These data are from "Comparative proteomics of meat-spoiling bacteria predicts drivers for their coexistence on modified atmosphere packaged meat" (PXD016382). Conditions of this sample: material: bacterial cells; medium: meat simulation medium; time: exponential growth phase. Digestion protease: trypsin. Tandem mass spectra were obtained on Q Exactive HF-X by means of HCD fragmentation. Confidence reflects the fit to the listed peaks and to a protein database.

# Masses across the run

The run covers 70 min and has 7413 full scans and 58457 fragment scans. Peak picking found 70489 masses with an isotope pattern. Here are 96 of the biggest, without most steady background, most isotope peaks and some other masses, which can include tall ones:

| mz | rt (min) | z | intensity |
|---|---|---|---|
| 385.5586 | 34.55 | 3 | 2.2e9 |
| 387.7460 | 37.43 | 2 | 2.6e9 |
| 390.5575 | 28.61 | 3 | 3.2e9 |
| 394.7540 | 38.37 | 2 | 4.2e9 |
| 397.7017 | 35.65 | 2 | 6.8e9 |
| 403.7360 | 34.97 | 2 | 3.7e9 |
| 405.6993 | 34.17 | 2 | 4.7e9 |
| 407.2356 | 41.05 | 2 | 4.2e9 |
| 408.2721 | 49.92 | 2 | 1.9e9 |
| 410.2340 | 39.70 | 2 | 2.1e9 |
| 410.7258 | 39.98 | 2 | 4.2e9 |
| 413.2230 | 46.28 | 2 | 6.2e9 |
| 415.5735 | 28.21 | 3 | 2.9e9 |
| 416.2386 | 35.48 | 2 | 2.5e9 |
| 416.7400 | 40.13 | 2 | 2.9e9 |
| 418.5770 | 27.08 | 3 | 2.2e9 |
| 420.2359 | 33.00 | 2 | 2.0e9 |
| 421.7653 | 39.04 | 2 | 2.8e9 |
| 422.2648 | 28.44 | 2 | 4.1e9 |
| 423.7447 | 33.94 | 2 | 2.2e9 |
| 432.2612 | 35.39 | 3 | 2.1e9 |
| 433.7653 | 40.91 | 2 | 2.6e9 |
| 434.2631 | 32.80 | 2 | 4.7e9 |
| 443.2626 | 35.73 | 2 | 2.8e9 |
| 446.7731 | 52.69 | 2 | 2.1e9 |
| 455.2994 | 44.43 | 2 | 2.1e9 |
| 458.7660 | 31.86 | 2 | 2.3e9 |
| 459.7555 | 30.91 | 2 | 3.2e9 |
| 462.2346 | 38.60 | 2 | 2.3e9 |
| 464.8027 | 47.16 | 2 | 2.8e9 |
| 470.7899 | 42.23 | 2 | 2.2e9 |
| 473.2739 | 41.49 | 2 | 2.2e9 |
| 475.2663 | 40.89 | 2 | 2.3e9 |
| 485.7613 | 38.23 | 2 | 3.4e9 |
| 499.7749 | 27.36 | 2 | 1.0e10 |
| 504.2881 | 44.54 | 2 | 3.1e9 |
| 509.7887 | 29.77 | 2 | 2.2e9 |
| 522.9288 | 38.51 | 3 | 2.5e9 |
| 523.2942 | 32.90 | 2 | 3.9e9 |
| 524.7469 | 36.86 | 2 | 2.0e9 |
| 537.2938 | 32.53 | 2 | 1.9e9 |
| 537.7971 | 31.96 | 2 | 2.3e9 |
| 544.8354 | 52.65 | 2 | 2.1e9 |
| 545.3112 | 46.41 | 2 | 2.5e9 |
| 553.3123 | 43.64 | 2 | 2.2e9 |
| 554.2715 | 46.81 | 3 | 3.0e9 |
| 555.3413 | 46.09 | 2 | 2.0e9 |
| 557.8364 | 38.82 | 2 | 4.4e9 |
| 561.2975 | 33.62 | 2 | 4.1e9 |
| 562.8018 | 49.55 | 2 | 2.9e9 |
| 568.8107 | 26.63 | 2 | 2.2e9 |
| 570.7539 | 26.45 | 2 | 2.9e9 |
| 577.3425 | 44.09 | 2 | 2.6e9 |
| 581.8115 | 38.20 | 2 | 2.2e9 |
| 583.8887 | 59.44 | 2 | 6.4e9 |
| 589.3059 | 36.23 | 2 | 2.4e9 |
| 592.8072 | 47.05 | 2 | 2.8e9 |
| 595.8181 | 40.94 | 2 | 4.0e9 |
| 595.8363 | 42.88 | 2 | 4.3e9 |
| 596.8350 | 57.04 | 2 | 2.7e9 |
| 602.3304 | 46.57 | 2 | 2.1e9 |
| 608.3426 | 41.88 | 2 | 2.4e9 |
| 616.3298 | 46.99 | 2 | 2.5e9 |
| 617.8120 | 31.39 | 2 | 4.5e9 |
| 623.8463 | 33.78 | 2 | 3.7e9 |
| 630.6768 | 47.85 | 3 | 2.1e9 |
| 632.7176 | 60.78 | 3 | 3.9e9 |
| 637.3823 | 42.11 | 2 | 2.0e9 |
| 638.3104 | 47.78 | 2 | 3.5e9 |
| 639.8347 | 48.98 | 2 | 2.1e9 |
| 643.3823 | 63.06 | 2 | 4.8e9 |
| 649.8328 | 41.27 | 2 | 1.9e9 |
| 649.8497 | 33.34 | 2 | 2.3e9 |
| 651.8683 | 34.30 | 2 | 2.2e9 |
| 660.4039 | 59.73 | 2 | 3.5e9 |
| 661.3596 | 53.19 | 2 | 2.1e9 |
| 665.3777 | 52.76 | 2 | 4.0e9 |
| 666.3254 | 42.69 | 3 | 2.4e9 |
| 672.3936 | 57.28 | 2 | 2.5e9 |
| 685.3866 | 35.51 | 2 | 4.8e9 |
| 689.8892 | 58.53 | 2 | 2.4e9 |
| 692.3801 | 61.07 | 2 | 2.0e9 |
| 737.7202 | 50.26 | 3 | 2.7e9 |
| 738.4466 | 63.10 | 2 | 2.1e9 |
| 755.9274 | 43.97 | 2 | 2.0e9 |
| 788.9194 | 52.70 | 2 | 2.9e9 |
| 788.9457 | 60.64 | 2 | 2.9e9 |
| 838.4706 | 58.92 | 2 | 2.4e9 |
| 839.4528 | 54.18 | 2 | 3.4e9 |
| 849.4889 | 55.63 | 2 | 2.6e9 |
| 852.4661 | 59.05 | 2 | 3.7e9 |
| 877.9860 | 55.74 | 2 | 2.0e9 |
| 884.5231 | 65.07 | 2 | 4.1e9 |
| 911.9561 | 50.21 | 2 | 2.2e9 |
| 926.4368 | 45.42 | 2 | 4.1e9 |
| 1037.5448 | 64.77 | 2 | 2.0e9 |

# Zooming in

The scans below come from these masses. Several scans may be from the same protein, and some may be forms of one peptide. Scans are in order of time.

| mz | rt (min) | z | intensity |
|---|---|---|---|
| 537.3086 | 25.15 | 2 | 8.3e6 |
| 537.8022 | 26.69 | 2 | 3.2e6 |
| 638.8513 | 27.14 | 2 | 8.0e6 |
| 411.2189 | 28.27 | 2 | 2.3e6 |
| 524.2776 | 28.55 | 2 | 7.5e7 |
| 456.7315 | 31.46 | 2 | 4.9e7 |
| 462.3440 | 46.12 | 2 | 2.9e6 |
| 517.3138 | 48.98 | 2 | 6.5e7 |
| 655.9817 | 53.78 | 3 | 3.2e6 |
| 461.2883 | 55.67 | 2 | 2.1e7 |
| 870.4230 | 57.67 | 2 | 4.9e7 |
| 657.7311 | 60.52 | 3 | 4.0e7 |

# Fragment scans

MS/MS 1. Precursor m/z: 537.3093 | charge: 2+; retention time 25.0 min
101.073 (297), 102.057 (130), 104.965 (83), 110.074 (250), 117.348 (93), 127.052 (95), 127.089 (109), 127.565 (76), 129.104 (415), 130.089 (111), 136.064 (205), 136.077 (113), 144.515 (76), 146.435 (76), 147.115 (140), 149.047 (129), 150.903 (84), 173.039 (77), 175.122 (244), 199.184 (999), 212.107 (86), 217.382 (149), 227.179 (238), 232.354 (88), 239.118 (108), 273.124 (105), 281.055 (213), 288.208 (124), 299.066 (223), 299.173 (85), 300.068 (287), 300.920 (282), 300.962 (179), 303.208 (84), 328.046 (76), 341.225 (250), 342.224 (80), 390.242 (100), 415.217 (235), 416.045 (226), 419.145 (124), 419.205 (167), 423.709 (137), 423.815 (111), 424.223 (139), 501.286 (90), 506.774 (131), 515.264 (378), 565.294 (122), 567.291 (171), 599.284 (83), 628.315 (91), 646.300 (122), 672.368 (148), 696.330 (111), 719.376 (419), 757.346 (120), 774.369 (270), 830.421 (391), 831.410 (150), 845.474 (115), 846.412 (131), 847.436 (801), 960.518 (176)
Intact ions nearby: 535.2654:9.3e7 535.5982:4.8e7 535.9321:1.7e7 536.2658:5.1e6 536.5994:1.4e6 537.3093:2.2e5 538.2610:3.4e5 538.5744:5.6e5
Explained peaks: 147.12: y(1)+ +K, 303.21: y(3)+ +GV, 390.24: y(4)+ +S, 719.38: y(7)+ +NNT, 847.44: y(8)+ +Q, 424.22: y(8)++, 960.52: y(9)+ +I, 227.18: b(2)+ +II, 129.10: y(1)-H2O+, 130.09: y(1)-NH3+, 830.42: y(8)-NH3+, 415.22: y(8)-H2O++, 199.18: a(2)+, 101.07: imm Q
Sequence: IIQNNTSGVK (prob. 99%)
Source protein: Potassium-transporting ATPase KdpC subunit (kdpC, A0A1D2KLK2)

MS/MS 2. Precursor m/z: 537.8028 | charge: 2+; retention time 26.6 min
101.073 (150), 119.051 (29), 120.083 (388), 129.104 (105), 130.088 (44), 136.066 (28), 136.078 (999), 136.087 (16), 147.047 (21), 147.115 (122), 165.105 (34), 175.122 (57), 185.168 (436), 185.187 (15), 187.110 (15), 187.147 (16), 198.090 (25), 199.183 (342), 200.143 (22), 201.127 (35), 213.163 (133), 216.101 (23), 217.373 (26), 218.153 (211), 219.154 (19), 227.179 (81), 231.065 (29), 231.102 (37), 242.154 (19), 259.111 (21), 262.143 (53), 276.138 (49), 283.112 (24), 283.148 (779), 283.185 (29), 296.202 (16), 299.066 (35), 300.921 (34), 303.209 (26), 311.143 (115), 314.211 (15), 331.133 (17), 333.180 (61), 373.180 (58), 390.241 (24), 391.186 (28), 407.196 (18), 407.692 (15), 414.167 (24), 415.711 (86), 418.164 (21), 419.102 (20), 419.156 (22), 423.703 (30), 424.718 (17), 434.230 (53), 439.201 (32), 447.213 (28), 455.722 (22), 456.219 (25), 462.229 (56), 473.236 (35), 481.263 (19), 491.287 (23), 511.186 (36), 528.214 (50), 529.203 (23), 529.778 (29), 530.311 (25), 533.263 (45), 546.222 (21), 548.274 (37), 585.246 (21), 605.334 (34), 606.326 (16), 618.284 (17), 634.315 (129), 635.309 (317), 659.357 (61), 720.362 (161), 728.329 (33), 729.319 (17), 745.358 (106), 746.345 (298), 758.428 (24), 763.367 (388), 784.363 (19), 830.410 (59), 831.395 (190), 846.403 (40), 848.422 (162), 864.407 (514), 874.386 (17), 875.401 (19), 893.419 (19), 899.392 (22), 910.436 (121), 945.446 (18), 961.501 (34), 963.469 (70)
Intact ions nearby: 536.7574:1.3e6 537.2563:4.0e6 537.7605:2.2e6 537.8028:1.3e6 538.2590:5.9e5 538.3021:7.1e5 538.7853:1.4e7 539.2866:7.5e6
Relative to scan 1, the neutral mass is about 0.99 Da heavier. Recurring here: that scan's b(2)+, y(1)+, y(3)+ and y(4)+. Moved by the same mass, divided by the ion's charge: scan 1's y(7)+ to 720.36, y(8)+ to 848.42, y(8)++ to 424.72, y(9)+ to 961.50.
Explained peaks: 147.12: y(1)+ +K, 303.21: y(3)+ +GV, 390.24: y(4)+ +S, 491.29: y(5)+ +T, 605.33: y(6)+ +N, 720.36: y(7)+ +N(deam), 848.42: y(8)+ +Q, 424.72: y(8)++, 961.50: y(9)+ +I, 481.26: y(9)++, 227.18: b(2)+ +II, 129.10: y(1)-H2O+, 130.09: y(1)-NH3+, 830.41: y(8)-H2O+, 831.40: y(8)-NH3+, 415.71: y(8)-H2O++, 199.18: a(2)+, 101.07: imm Q
Sequence: IIQN(deam)NTSGVK (prob. 75%); alternatively IIQNN(deam)TSGVK (prob. 25%)
Source protein: Potassium-transporting ATPase KdpC subunit (kdpC, A0A1D2KLK2)

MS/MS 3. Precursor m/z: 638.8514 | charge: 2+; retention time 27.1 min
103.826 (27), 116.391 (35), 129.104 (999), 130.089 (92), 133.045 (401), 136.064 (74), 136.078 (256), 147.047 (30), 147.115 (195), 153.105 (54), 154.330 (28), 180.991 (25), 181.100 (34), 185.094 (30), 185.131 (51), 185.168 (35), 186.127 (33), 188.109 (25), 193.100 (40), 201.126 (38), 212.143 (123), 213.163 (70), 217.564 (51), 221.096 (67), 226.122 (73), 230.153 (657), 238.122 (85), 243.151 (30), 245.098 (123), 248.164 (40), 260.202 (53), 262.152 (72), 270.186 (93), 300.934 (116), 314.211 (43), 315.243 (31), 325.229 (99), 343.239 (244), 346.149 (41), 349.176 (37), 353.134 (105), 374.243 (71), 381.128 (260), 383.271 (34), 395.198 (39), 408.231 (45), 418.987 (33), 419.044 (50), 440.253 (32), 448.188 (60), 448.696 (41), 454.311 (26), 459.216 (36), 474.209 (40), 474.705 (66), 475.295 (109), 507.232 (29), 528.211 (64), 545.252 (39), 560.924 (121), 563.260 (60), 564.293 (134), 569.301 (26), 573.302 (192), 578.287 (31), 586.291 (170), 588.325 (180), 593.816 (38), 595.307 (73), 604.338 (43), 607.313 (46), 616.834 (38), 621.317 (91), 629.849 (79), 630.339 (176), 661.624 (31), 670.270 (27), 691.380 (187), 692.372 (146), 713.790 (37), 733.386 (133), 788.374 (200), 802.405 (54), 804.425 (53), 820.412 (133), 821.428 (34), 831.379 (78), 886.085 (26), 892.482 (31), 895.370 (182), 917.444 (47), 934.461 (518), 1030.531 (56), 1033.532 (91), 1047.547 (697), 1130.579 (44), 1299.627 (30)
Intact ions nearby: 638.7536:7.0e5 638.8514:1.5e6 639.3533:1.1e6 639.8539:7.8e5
Explained peaks: 147.12: y(1)+ +K, 260.20: y(2)+ +L, 374.24: y(3)+ +N, 475.30: y(4)+ +T, 604.34: y(5)+ +E, 820.41: y(7)+ +ES, 934.46: y(8)+ +N, 1047.55: y(9)+ +I, 588.33: y(10)++ +K, 230.15: b(2)+ +TK, 343.24: b(3)+ +I, 802.41: b(7)+, 1130.58: b(10)+ +TNL, 129.10: y(1)-H2O+, 130.09: y(1)-NH3+, 459.22: y(8)-NH3++, 212.14: b(2)-H2O+, 325.23: b(3)-H2O+, 440.25: b(4)-NH3+, 569.30: b(5)-NH3+, 315.24: a(3)+, 629.85: prec-H2O++, 630.34: prec-NH3++
Sequence: TKINESETNLK (prob. 99%)
Source protein: Putative transcriptional regulator (MarR family) (BTBSAS_280001, A0A1D2LNV3)

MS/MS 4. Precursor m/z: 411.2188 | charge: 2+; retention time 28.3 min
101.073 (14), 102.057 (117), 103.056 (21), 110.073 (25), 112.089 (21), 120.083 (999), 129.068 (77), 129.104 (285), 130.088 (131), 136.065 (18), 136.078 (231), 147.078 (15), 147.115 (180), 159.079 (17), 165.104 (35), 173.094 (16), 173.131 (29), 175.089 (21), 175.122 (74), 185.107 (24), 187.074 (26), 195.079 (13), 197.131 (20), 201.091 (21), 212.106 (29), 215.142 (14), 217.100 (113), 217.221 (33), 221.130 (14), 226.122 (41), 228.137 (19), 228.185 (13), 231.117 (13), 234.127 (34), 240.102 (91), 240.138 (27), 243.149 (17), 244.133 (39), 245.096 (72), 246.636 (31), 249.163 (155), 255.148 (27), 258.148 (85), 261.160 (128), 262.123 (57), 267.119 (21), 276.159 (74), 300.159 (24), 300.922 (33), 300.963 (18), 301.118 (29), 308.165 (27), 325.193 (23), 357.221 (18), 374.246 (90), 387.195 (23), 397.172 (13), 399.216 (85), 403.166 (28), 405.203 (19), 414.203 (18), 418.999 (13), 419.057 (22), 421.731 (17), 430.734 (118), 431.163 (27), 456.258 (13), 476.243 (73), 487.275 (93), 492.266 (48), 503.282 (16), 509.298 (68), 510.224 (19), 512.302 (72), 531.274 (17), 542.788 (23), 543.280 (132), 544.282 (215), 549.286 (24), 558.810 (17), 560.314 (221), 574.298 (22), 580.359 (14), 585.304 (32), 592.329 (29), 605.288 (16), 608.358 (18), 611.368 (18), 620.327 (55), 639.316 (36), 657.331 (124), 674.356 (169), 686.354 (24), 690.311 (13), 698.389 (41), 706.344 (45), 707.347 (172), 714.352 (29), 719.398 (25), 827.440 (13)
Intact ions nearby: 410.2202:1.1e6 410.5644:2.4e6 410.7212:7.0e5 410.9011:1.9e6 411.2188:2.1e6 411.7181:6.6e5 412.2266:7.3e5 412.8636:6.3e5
Explained peaks: 147.12: y(1)+ +K, 261.16: y(2)+ +N, 374.25: y(3)+ +L, 560.31: y(5)+ +GE, 674.36: y(6)+ +N, 262.12: b(2)+ +FN, 129.10: y(1)-H2O+, 130.09: y(1)-NH3+, 243.15: y(2)-H2O+, 244.13: y(2)-NH3+, 357.22: y(3)-NH3+, 657.33: y(6)-NH3+, 245.10: b(2)-NH3+, 431.16: b(4)-NH3+, 234.13: a(2)+, 300.16: GEL internal, 301.12: NGE internal, 414.20: NGEL internal, 102.06: imm E, 120.08: imm F
Sequence: FNGELNK (prob. 99%)
Source protein: Putative transcriptional regulator (MarR family) (BTBSAS_280001, A0A1D2LNV3)

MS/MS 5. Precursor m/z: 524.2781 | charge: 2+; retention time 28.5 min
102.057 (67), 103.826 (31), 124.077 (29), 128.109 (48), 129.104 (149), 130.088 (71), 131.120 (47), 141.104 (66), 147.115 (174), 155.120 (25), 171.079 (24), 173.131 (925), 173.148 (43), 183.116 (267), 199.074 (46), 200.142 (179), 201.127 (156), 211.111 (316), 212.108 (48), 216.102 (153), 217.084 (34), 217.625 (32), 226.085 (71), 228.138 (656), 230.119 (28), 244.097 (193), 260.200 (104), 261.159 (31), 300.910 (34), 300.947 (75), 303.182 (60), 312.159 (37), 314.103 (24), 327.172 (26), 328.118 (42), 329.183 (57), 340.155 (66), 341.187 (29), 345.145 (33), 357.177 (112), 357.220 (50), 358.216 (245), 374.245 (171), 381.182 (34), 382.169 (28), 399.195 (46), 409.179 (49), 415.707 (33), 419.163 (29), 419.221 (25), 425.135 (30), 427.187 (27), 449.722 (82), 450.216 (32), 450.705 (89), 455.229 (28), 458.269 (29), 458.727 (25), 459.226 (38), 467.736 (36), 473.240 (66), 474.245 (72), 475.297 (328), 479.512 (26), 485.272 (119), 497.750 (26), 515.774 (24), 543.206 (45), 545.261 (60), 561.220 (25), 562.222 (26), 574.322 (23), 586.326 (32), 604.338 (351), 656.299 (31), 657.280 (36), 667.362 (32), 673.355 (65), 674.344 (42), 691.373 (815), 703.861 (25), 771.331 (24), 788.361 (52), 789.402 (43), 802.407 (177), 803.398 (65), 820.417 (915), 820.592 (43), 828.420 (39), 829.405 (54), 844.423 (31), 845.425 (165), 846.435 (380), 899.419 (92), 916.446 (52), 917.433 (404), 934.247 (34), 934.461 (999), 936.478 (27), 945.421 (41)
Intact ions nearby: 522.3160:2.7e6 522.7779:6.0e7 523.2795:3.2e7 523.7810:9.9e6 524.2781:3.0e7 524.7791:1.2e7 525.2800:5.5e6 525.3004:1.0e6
Against scan 3, the neutral mass is about 229.15 Da lighter. Recurring here: that scan's y(1)+, y(2)+, y(3)+, y(4)+, y(5)+, y(7)+ and y(8)+.
Explained peaks: 147.12: y(1)+ +K, 260.20: y(2)+ +L, 374.25: y(3)+ +N, 475.30: y(4)+ +T, 604.34: y(5)+ +E, 691.37: y(6)+ +S, 820.42: y(7)+ +E, 934.46: y(8)+ +N, 467.74: y(8)++, 228.14: b(2)+ +IN, 788.36: b(7)+, 129.10: y(1)-H2O+, 130.09: y(1)-NH3+, 357.22: y(3)-NH3+, 458.27: y(4)-NH3+, 586.33: y(5)-H2O+, 673.36: y(6)-H2O+, 674.34: y(6)-NH3+, 802.41: y(7)-H2O+, 803.40: y(7)-NH3+, 916.45: y(8)-H2O+, 917.43: y(8)-NH3+, 458.73: y(8)-H2O++, 459.23: y(8)-NH3++, 211.11: b(2)-NH3+, 340.16: b(3)-NH3+, 427.19: b(4)-NH3+, 656.30: b(6)-H2O+, 657.28: b(6)-NH3+, 771.33: b(7)-NH3+, 200.14: a(2)+, 329.18: a(3)+, 199.07: ES-H2O internal, 216.10: TN internal, 217.08: ES internal, 226.09: NE-H2O internal, 244.10: NE internal, 345.15: ETN internal, 102.06: imm E
Sequence: INESETNLK (prob. 99%)
Source protein: Putative transcriptional regulator (MarR family) (BTBSAS_280001, A0A1D2LNV3)

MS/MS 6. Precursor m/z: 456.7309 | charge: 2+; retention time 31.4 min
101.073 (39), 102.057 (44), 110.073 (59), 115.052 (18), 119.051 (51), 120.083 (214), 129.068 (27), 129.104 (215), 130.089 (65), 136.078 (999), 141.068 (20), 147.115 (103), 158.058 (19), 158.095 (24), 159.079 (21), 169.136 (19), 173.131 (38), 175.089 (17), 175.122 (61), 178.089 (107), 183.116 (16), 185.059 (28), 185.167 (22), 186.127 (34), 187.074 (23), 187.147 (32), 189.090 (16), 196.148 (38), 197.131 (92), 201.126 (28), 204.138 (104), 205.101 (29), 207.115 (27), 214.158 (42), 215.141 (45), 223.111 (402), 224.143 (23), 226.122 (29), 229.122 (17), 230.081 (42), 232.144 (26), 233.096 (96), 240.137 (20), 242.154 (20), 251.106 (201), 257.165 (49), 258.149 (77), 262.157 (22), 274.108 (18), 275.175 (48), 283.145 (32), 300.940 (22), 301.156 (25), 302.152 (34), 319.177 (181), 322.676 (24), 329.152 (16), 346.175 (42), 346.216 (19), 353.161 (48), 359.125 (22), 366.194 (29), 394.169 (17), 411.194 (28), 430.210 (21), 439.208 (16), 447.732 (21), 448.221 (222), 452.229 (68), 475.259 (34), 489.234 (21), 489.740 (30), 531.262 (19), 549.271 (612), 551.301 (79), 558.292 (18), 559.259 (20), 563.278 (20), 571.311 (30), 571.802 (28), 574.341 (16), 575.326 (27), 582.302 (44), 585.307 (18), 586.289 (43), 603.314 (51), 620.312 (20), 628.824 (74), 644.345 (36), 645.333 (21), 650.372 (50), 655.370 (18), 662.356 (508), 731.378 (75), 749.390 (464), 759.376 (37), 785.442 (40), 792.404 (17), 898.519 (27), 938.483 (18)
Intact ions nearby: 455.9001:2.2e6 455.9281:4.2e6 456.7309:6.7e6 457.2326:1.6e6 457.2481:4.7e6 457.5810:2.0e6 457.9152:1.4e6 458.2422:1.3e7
Explained peaks: 175.12: y(1)+ +R, 232.14: y(2)+ +G, 319.18: y(3)+ +S, 448.22: y(4)+ +E, 549.27: y(5)+ +T, 662.36: y(6)+ +L, 749.39: y(7)+ +S, 251.11: b(2)+ +YS, 158.10: y(1)-NH3+, 302.15: y(3)-NH3+, 430.21: y(4)-H2O+, 531.26: y(5)-H2O+, 644.35: y(6)-H2O+, 645.33: y(6)-NH3+, 322.68: y(6)-H2O++, 731.38: y(7)-H2O+, 366.19: y(7)-H2O++, 233.10: b(2)-H2O+, 223.11: a(2)+, 173.13: SL-CO internal, 183.12: SL-H2O internal, 187.15: LT-CO internal, 197.13: LT-H2O internal, 201.13: SL internal, 215.14: LT internal, 274.11: ESG internal, 102.06: imm E, 136.08: imm Y
Sequence: YSLTESGR (prob. 99%)
Source protein: Putative transcriptional regulator (MarR family) (BTBSAS_280001, A0A1D2LNV3)

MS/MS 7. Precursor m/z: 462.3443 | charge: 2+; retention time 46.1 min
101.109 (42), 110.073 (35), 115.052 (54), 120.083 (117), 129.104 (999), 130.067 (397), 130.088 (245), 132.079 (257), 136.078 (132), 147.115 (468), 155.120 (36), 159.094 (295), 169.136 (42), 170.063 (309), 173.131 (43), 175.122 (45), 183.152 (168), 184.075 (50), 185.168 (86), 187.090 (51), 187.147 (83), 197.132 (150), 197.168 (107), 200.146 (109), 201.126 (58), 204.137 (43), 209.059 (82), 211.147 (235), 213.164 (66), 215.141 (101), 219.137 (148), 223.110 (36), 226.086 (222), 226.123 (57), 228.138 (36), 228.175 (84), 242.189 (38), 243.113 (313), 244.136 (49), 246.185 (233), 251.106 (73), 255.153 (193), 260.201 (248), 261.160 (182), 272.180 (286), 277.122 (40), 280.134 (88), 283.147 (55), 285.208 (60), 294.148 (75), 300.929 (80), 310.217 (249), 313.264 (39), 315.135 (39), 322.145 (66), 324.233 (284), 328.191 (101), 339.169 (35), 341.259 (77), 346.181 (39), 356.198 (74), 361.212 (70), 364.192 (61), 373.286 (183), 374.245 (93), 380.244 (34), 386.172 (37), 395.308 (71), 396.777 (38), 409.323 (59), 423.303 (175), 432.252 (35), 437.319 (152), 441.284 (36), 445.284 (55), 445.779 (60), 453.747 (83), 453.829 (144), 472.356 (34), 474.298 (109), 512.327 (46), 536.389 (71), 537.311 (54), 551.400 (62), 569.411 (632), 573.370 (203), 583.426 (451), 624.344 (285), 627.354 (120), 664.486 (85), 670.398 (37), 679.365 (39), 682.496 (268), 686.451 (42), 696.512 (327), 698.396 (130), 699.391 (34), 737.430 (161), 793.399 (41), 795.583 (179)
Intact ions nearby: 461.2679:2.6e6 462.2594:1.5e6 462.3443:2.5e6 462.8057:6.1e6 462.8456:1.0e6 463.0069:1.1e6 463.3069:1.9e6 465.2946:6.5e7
Explained peaks: 147.12: y(1)+ +K, 260.20: y(2)+ +L, 373.29: y(3)+ +L, 583.43: y(5)+ +PL, 696.51: y(6)+ +I, 795.58: y(7)+ +V, 228.18: b(2)+ +KV, 341.26: b(3)+ +I, 551.40: b(5)+ +PL, 664.49: b(6)+ +L, 129.10: y(1)-H2O+, 130.09: y(1)-NH3+, 242.19: y(2)-H2O+, 211.15: b(2)-NH3+, 324.23: b(3)-NH3+, 101.11: a(1)+, 313.26: a(3)+, 453.83: prec-NH3++, 310.22: VIP internal, 423.30: VIPL internal, 437.32: IPLL internal
Sequence: KVIPLLLK (prob. 99%)
Source protein: TetR/AcrR family transcriptional regulator (lmrA, A0A1D2KN12)
Likely co-fragmented peptide: NQLPVIIK/2 at m/z 462.81, with 243.11: b(2)+, 356.20: b(3)+, 472.36: y(4)+, 569.41: y(5)+, 682.50: y(6)+

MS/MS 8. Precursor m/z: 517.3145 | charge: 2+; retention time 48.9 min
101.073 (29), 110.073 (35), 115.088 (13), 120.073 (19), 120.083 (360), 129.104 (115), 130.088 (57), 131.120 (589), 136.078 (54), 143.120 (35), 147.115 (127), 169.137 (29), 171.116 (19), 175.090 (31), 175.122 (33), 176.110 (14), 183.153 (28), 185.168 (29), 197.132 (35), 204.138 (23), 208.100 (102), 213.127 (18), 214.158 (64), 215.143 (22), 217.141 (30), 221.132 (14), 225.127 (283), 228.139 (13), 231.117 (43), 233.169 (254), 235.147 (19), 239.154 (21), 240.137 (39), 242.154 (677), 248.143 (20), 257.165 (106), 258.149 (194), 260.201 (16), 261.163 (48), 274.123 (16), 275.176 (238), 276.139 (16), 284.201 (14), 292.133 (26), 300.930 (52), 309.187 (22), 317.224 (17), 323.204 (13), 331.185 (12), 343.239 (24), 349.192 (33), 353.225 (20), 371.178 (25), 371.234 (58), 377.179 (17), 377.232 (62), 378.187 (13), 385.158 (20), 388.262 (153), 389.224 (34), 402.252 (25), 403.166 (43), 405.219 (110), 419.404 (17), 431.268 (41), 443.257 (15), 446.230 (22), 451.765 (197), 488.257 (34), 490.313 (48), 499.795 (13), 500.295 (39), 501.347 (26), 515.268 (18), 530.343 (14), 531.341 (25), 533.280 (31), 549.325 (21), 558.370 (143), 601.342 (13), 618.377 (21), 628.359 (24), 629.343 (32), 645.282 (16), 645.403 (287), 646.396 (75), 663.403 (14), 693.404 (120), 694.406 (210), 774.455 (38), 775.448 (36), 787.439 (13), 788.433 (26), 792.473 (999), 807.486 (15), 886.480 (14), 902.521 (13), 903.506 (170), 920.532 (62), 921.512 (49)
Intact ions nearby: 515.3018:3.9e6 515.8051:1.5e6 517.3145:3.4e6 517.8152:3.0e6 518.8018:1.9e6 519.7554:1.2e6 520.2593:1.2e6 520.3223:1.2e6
Explained peaks: 147.12: y(1)+ +K, 275.18: y(2)+ +Q, 388.26: y(3)+ +I, 501.35: y(4)+ +L, 558.37: y(5)+ +G, 645.40: y(6)+ +S, 323.20: y(6)++, 792.47: y(7)+ +F, 920.53: y(8)+ +Q, 242.15: b(2)+ +LQ, 389.22: b(3)+ +F, 533.28: b(5)+ +SG, 129.10: y(1)-H2O+, 130.09: y(1)-NH3+, 257.17: y(2)-H2O+, 258.15: y(2)-NH3+, 371.23: y(3)-NH3+, 774.46: y(7)-H2O+, 775.45: y(7)-NH3+, 902.52: y(8)-H2O+, 903.51: y(8)-NH3+, 451.77: y(8)-H2O++, 225.13: b(2)-NH3+, 515.27: b(5)-H2O+, 628.36: b(6)-H2O+, 629.34: b(6)-NH3+, 214.16: a(2)+, 143.12: GL-CO internal, 171.12: GL internal, 248.14: QF-CO internal, 274.12: FSG-H2O internal, 276.14: QF internal, 284.20: GLI internal, 292.13: FSG internal, 405.22: FSGL internal, 101.07: imm Q, 120.08: imm F
Sequence: LQFSGLIQK (prob. 99%)
Source protein: Putative transcriptional regulator (MarR family) (BTBSAS_280001, A0A1D2LNV3)

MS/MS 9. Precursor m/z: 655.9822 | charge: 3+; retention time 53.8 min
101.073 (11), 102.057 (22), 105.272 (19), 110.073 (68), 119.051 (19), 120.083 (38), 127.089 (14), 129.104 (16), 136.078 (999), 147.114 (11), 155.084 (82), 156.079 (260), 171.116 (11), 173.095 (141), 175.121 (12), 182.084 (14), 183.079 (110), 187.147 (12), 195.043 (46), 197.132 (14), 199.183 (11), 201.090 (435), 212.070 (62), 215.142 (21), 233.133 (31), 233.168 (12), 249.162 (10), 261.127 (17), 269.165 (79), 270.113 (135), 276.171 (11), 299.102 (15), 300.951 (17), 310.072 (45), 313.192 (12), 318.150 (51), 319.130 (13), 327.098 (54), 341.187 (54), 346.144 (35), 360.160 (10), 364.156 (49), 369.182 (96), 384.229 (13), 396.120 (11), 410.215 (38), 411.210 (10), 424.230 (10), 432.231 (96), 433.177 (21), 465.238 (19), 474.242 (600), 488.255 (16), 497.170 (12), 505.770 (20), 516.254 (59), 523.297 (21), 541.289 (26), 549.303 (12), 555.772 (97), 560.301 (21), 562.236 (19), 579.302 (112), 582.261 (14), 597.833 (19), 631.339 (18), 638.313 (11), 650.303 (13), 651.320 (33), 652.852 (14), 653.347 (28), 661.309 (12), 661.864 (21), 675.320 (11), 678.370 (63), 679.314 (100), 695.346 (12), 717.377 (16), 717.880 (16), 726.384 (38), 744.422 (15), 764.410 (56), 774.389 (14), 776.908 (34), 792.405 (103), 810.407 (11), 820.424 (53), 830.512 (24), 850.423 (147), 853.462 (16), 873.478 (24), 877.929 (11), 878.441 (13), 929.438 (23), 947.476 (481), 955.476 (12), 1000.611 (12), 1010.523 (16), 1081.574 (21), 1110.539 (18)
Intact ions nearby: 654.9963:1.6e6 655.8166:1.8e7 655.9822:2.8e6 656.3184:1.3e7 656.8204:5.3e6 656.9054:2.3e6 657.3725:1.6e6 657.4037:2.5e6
Explained peaks: 175.12: y(1)+ +R, 560.30: y(4)+ +HTF, 631.34: y(5)+ +A, 744.42: y(6)+ +L, 873.48: y(7)+ +E, 1010.52: y(8)+ +H, 505.77: y(8)++, 1081.57: y(9)+ +A, 541.29: y(9)++, 597.83: y(10)++ +I, 661.86: y(11)++ +Q, 726.38: y(12)++ +E, 776.91: y(13)++ +T, 820.42: y(14)++ +S, 212.07: b(2)+ +N(-nh3)N, 327.10: b(3)+ +D, 652.85: y(11)-H2O++, 653.35: y(11)-NH3++, 717.38: y(12)-H2O++, 195.04: b(2)-NH3+, 310.07: b(3)-NH3+, 396.12: b(4)-H2O+, 497.17: b(5)-H2O+, 299.10: a(3)+, 650.30: prec-NH3+++, 101.07: imm Q, 102.06: imm E, 110.07: imm H, 120.08: imm F, 717.88: y(12)-H2O++ iso1
Sequence: N(-nh3)NDSTEQIAHELAHTFR (prob. 20%); alternatively NN(-nh3)DSTEQIAHELAHTFR (prob. 20%)
Source protein: Putative transcriptional regulator (MarR family) (BTBSAS_280001, A0A1D2LNV3), if the peptide is right

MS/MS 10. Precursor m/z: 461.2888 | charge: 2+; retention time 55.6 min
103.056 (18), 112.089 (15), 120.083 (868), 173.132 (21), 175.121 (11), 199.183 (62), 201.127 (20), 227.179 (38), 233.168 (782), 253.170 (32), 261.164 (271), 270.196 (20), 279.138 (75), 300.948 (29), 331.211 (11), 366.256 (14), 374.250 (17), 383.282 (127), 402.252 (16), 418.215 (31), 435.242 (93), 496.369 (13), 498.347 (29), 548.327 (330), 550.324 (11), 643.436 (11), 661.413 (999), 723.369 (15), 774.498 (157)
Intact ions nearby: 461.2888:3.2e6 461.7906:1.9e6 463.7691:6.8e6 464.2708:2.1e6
Explained peaks: 279.14: y(2)+ +PY, 435.24: y(3)+ +R, 548.33: y(4)+ +I, 661.41: y(5)+ +L, 331.21: y(5)++, 774.50: y(6)+ +L, 261.16: b(2)+ +FL, 374.25: b(3)+ +L, 643.44: b(5)+ +IR, 418.22: y(3)-NH3+, 233.17: a(2)+, 199.18: LL-CO internal, 227.18: LL internal, 270.20: IR internal, 383.28: LIR internal, 496.37: LLIR internal, 112.09: imm R-NH3, 120.08: imm F
Sequence: FLLIRPY (prob. 99%)
Source protein: ABC transporter permease (BTBSAS_10017, A0A1D2LYV4)

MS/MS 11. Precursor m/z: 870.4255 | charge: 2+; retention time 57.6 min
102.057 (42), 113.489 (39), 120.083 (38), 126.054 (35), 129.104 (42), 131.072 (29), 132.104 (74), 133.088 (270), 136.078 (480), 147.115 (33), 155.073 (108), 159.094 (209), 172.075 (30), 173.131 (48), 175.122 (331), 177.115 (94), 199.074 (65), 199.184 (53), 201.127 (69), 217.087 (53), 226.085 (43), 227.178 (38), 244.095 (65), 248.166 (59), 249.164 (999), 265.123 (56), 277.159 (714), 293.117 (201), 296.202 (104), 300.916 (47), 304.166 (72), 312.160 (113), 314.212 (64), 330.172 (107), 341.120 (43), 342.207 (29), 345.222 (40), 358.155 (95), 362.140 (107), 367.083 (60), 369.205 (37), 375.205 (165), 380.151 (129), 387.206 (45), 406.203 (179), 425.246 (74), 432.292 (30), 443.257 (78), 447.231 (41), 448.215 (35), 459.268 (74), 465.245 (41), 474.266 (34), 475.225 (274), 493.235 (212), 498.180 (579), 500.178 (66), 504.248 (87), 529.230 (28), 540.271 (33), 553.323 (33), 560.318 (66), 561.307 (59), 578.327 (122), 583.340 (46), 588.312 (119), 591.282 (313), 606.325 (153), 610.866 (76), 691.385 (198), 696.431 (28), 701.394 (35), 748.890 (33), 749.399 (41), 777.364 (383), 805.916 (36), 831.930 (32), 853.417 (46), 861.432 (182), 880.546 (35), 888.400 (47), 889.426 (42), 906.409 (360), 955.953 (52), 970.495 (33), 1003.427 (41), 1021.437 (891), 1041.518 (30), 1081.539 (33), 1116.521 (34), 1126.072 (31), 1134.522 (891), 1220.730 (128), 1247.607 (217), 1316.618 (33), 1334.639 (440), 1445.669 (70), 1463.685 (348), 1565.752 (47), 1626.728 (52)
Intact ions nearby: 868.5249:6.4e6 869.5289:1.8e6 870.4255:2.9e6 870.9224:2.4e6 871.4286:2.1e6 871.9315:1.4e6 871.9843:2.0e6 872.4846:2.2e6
Explained peaks: 175.12: y(1)+ +R, 304.17: y(2)+ +E, 375.21: y(3)+ +A, 504.25: y(4)+ +E, 591.28: y(5)+ +S, 777.36: y(6)+ +W, 906.41: y(7)+ +E, 1021.44: y(8)+ +D, 1134.52: y(9)+ +L, 1247.61: y(10)+ +L, 1334.64: y(11)+ +S, 1463.69: y(12)+ +E, 277.16: b(2)+ +IY, 406.20: b(3)+ +E, 493.24: b(4)+ +S, 606.33: b(5)+ +L, 888.40: y(7)-H2O+, 1003.43: y(8)-H2O+, 1116.52: y(9)-H2O+, 1445.67: y(12)-H2O+, 475.23: b(4)-H2O+, 588.31: b(5)-H2O+, 701.39: b(6)-H2O+, 249.16: a(2)+, 578.33: a(5)+, 173.13: SL-CO internal, 199.07: ES-H2O internal, 199.18: LL-CO internal, 201.13: SL internal, 217.09: ES internal, 227.18: LL internal, 265.12: YE-CO internal, 293.12: YE internal, 296.20: SLL-H2O internal, 312.16: ESL-H2O internal, 314.21: SLL internal, 330.17: ESL internal, 342.21: LLD internal, 362.14: YES-H2O internal, 380.15: YES internal, 443.26: ESLL internal, 102.06: imm E, 136.08: imm Y, 159.09: imm W
Sequence: IYESLLDEWSEAER (prob. 99%)
Source protein: Putative transcriptional regulator (MarR family) (BTBSAS_280001, A0A1D2LNV3)

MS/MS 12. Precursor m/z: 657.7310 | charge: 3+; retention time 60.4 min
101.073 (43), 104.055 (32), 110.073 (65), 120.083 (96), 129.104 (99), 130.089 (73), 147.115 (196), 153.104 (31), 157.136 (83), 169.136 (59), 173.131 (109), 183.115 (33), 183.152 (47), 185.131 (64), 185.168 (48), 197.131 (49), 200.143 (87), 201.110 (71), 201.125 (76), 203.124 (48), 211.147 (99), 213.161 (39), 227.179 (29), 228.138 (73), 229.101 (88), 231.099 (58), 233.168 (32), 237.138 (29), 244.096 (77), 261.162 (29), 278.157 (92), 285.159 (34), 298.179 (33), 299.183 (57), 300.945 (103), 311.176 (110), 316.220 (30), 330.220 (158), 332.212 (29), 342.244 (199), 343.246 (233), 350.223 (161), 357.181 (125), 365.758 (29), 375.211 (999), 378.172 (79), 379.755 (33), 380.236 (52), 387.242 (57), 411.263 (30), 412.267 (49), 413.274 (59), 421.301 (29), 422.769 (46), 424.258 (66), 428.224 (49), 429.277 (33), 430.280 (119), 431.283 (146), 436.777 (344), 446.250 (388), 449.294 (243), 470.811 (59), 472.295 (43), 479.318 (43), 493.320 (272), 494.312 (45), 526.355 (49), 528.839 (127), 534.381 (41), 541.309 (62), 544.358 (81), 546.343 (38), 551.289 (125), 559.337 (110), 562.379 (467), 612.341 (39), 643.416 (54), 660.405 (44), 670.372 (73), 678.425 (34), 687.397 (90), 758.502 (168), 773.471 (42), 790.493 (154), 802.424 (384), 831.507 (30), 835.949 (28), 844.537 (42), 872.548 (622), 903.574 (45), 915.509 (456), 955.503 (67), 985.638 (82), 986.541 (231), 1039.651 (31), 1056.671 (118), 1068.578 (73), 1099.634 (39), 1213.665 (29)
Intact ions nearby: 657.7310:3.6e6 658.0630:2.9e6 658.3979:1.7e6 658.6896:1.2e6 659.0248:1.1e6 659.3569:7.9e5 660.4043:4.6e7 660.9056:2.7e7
Explained peaks: 147.12: y(1)+ +K, 278.16: y(2)+ +M, 375.21: y(3)+ +P, 446.25: y(4)+ +A, 559.34: y(5)+ +L, 687.40: y(6)+ +Q, 802.42: y(7)+ +D, 915.51: y(8)+ +L, 986.54: y(9)+ +A, 1099.63: y(10)+ +L, 213.16: b(2)+ +LV, 350.22: b(3)+ +H, 449.29: b(4)+ +V, 562.38: b(5)+ +L, 330.22: b(6)++ +P, 758.50: b(7)+ +V, 379.76: b(7)++, 872.55: b(8)+ +N, 436.78: b(8)++, 985.64: b(9)+ +L, 493.32: b(9)++, 1056.67: b(10)+ +A, 528.84: b(10)++, 129.10: y(1)-H2O+, 130.09: y(1)-NH3+, 670.37: y(6)-NH3+, 541.31: y(10)-H2O++, 332.21: b(3)-H2O+, 431.28: b(4)-H2O+, 1039.65: b(10)-NH3+, 185.17: a(2)+, 421.30: a(4)+, 534.38: a(5)+, 157.14: LA-CO internal, 169.14: PV-CO internal, 183.15: LP-CO internal, 185.13: LA internal, 197.13: PV internal, 200.14: NL-CO internal, 211.15: LP internal, 228.14: NL internal, 237.14: VH internal, 244.10: DQ internal, 311.18: PVN internal, 357.18: LDQ internal, 424.26: LPVN internal, 101.07: imm Q, 104.06: imm M, 110.07: imm H
Sequence: LVHVLPVNLALDQLAPMK (prob. 99%)
Source protein: Potassium-transporting ATPase KdpC subunit (kdpC, A0A1D2KLK2)

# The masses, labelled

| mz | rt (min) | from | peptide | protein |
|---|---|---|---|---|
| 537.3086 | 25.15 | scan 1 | IIQNNTSGVK | kdpC |
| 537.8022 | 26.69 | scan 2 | IIQN(deam)NTSGVK (site uncertain) | kdpC |
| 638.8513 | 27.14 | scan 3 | TKINESETNLK | Putative transcriptional regulator (MarR family) (A0A1D2LNV3) |
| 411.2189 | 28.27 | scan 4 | FNGELNK | Putative transcriptional regulator (MarR family) (A0A1D2LNV3) |
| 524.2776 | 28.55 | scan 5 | INESETNLK | Putative transcriptional regulator (MarR family) (A0A1D2LNV3) |
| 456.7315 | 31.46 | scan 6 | YSLTESGR | Putative transcriptional regulator (MarR family) (A0A1D2LNV3) |
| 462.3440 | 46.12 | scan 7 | KVIPLLLK | lmrA |
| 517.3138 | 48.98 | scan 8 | LQFSGLIQK | Putative transcriptional regulator (MarR family) (A0A1D2LNV3) |
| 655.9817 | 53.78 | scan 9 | N(-nh3)NDSTEQIAHELAHTFR (only a guess) | Putative transcriptional regulator (MarR family) (A0A1D2LNV3), if the peptide is right |
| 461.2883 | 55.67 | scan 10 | FLLIRPY | ABC transporter permease (A0A1D2LYV4) |
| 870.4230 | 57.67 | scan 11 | IYESLLDEWSEAER | Putative transcriptional regulator (MarR family) (A0A1D2LNV3) |
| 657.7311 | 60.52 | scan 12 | LVHVLPVNLALDQLAPMK | kdpC |

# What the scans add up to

- Scans 1, 2 and 12: 2 peptides of Potassium-transporting ATPase KdpC subunit (kdpC, A0A1D2KLK2). These scans cover residues 157-166 and 174-191 of its 191 residues.
- Scans 3, 4, 5, 6, 8 and 11: 6 peptides of Putative transcriptional regulator (MarR family) (BTBSAS_280001, A0A1D2LNV3). These scans cover residues 28-38, 97-104 and 117-146 of its 154 residues. Scan 9 may belong here too.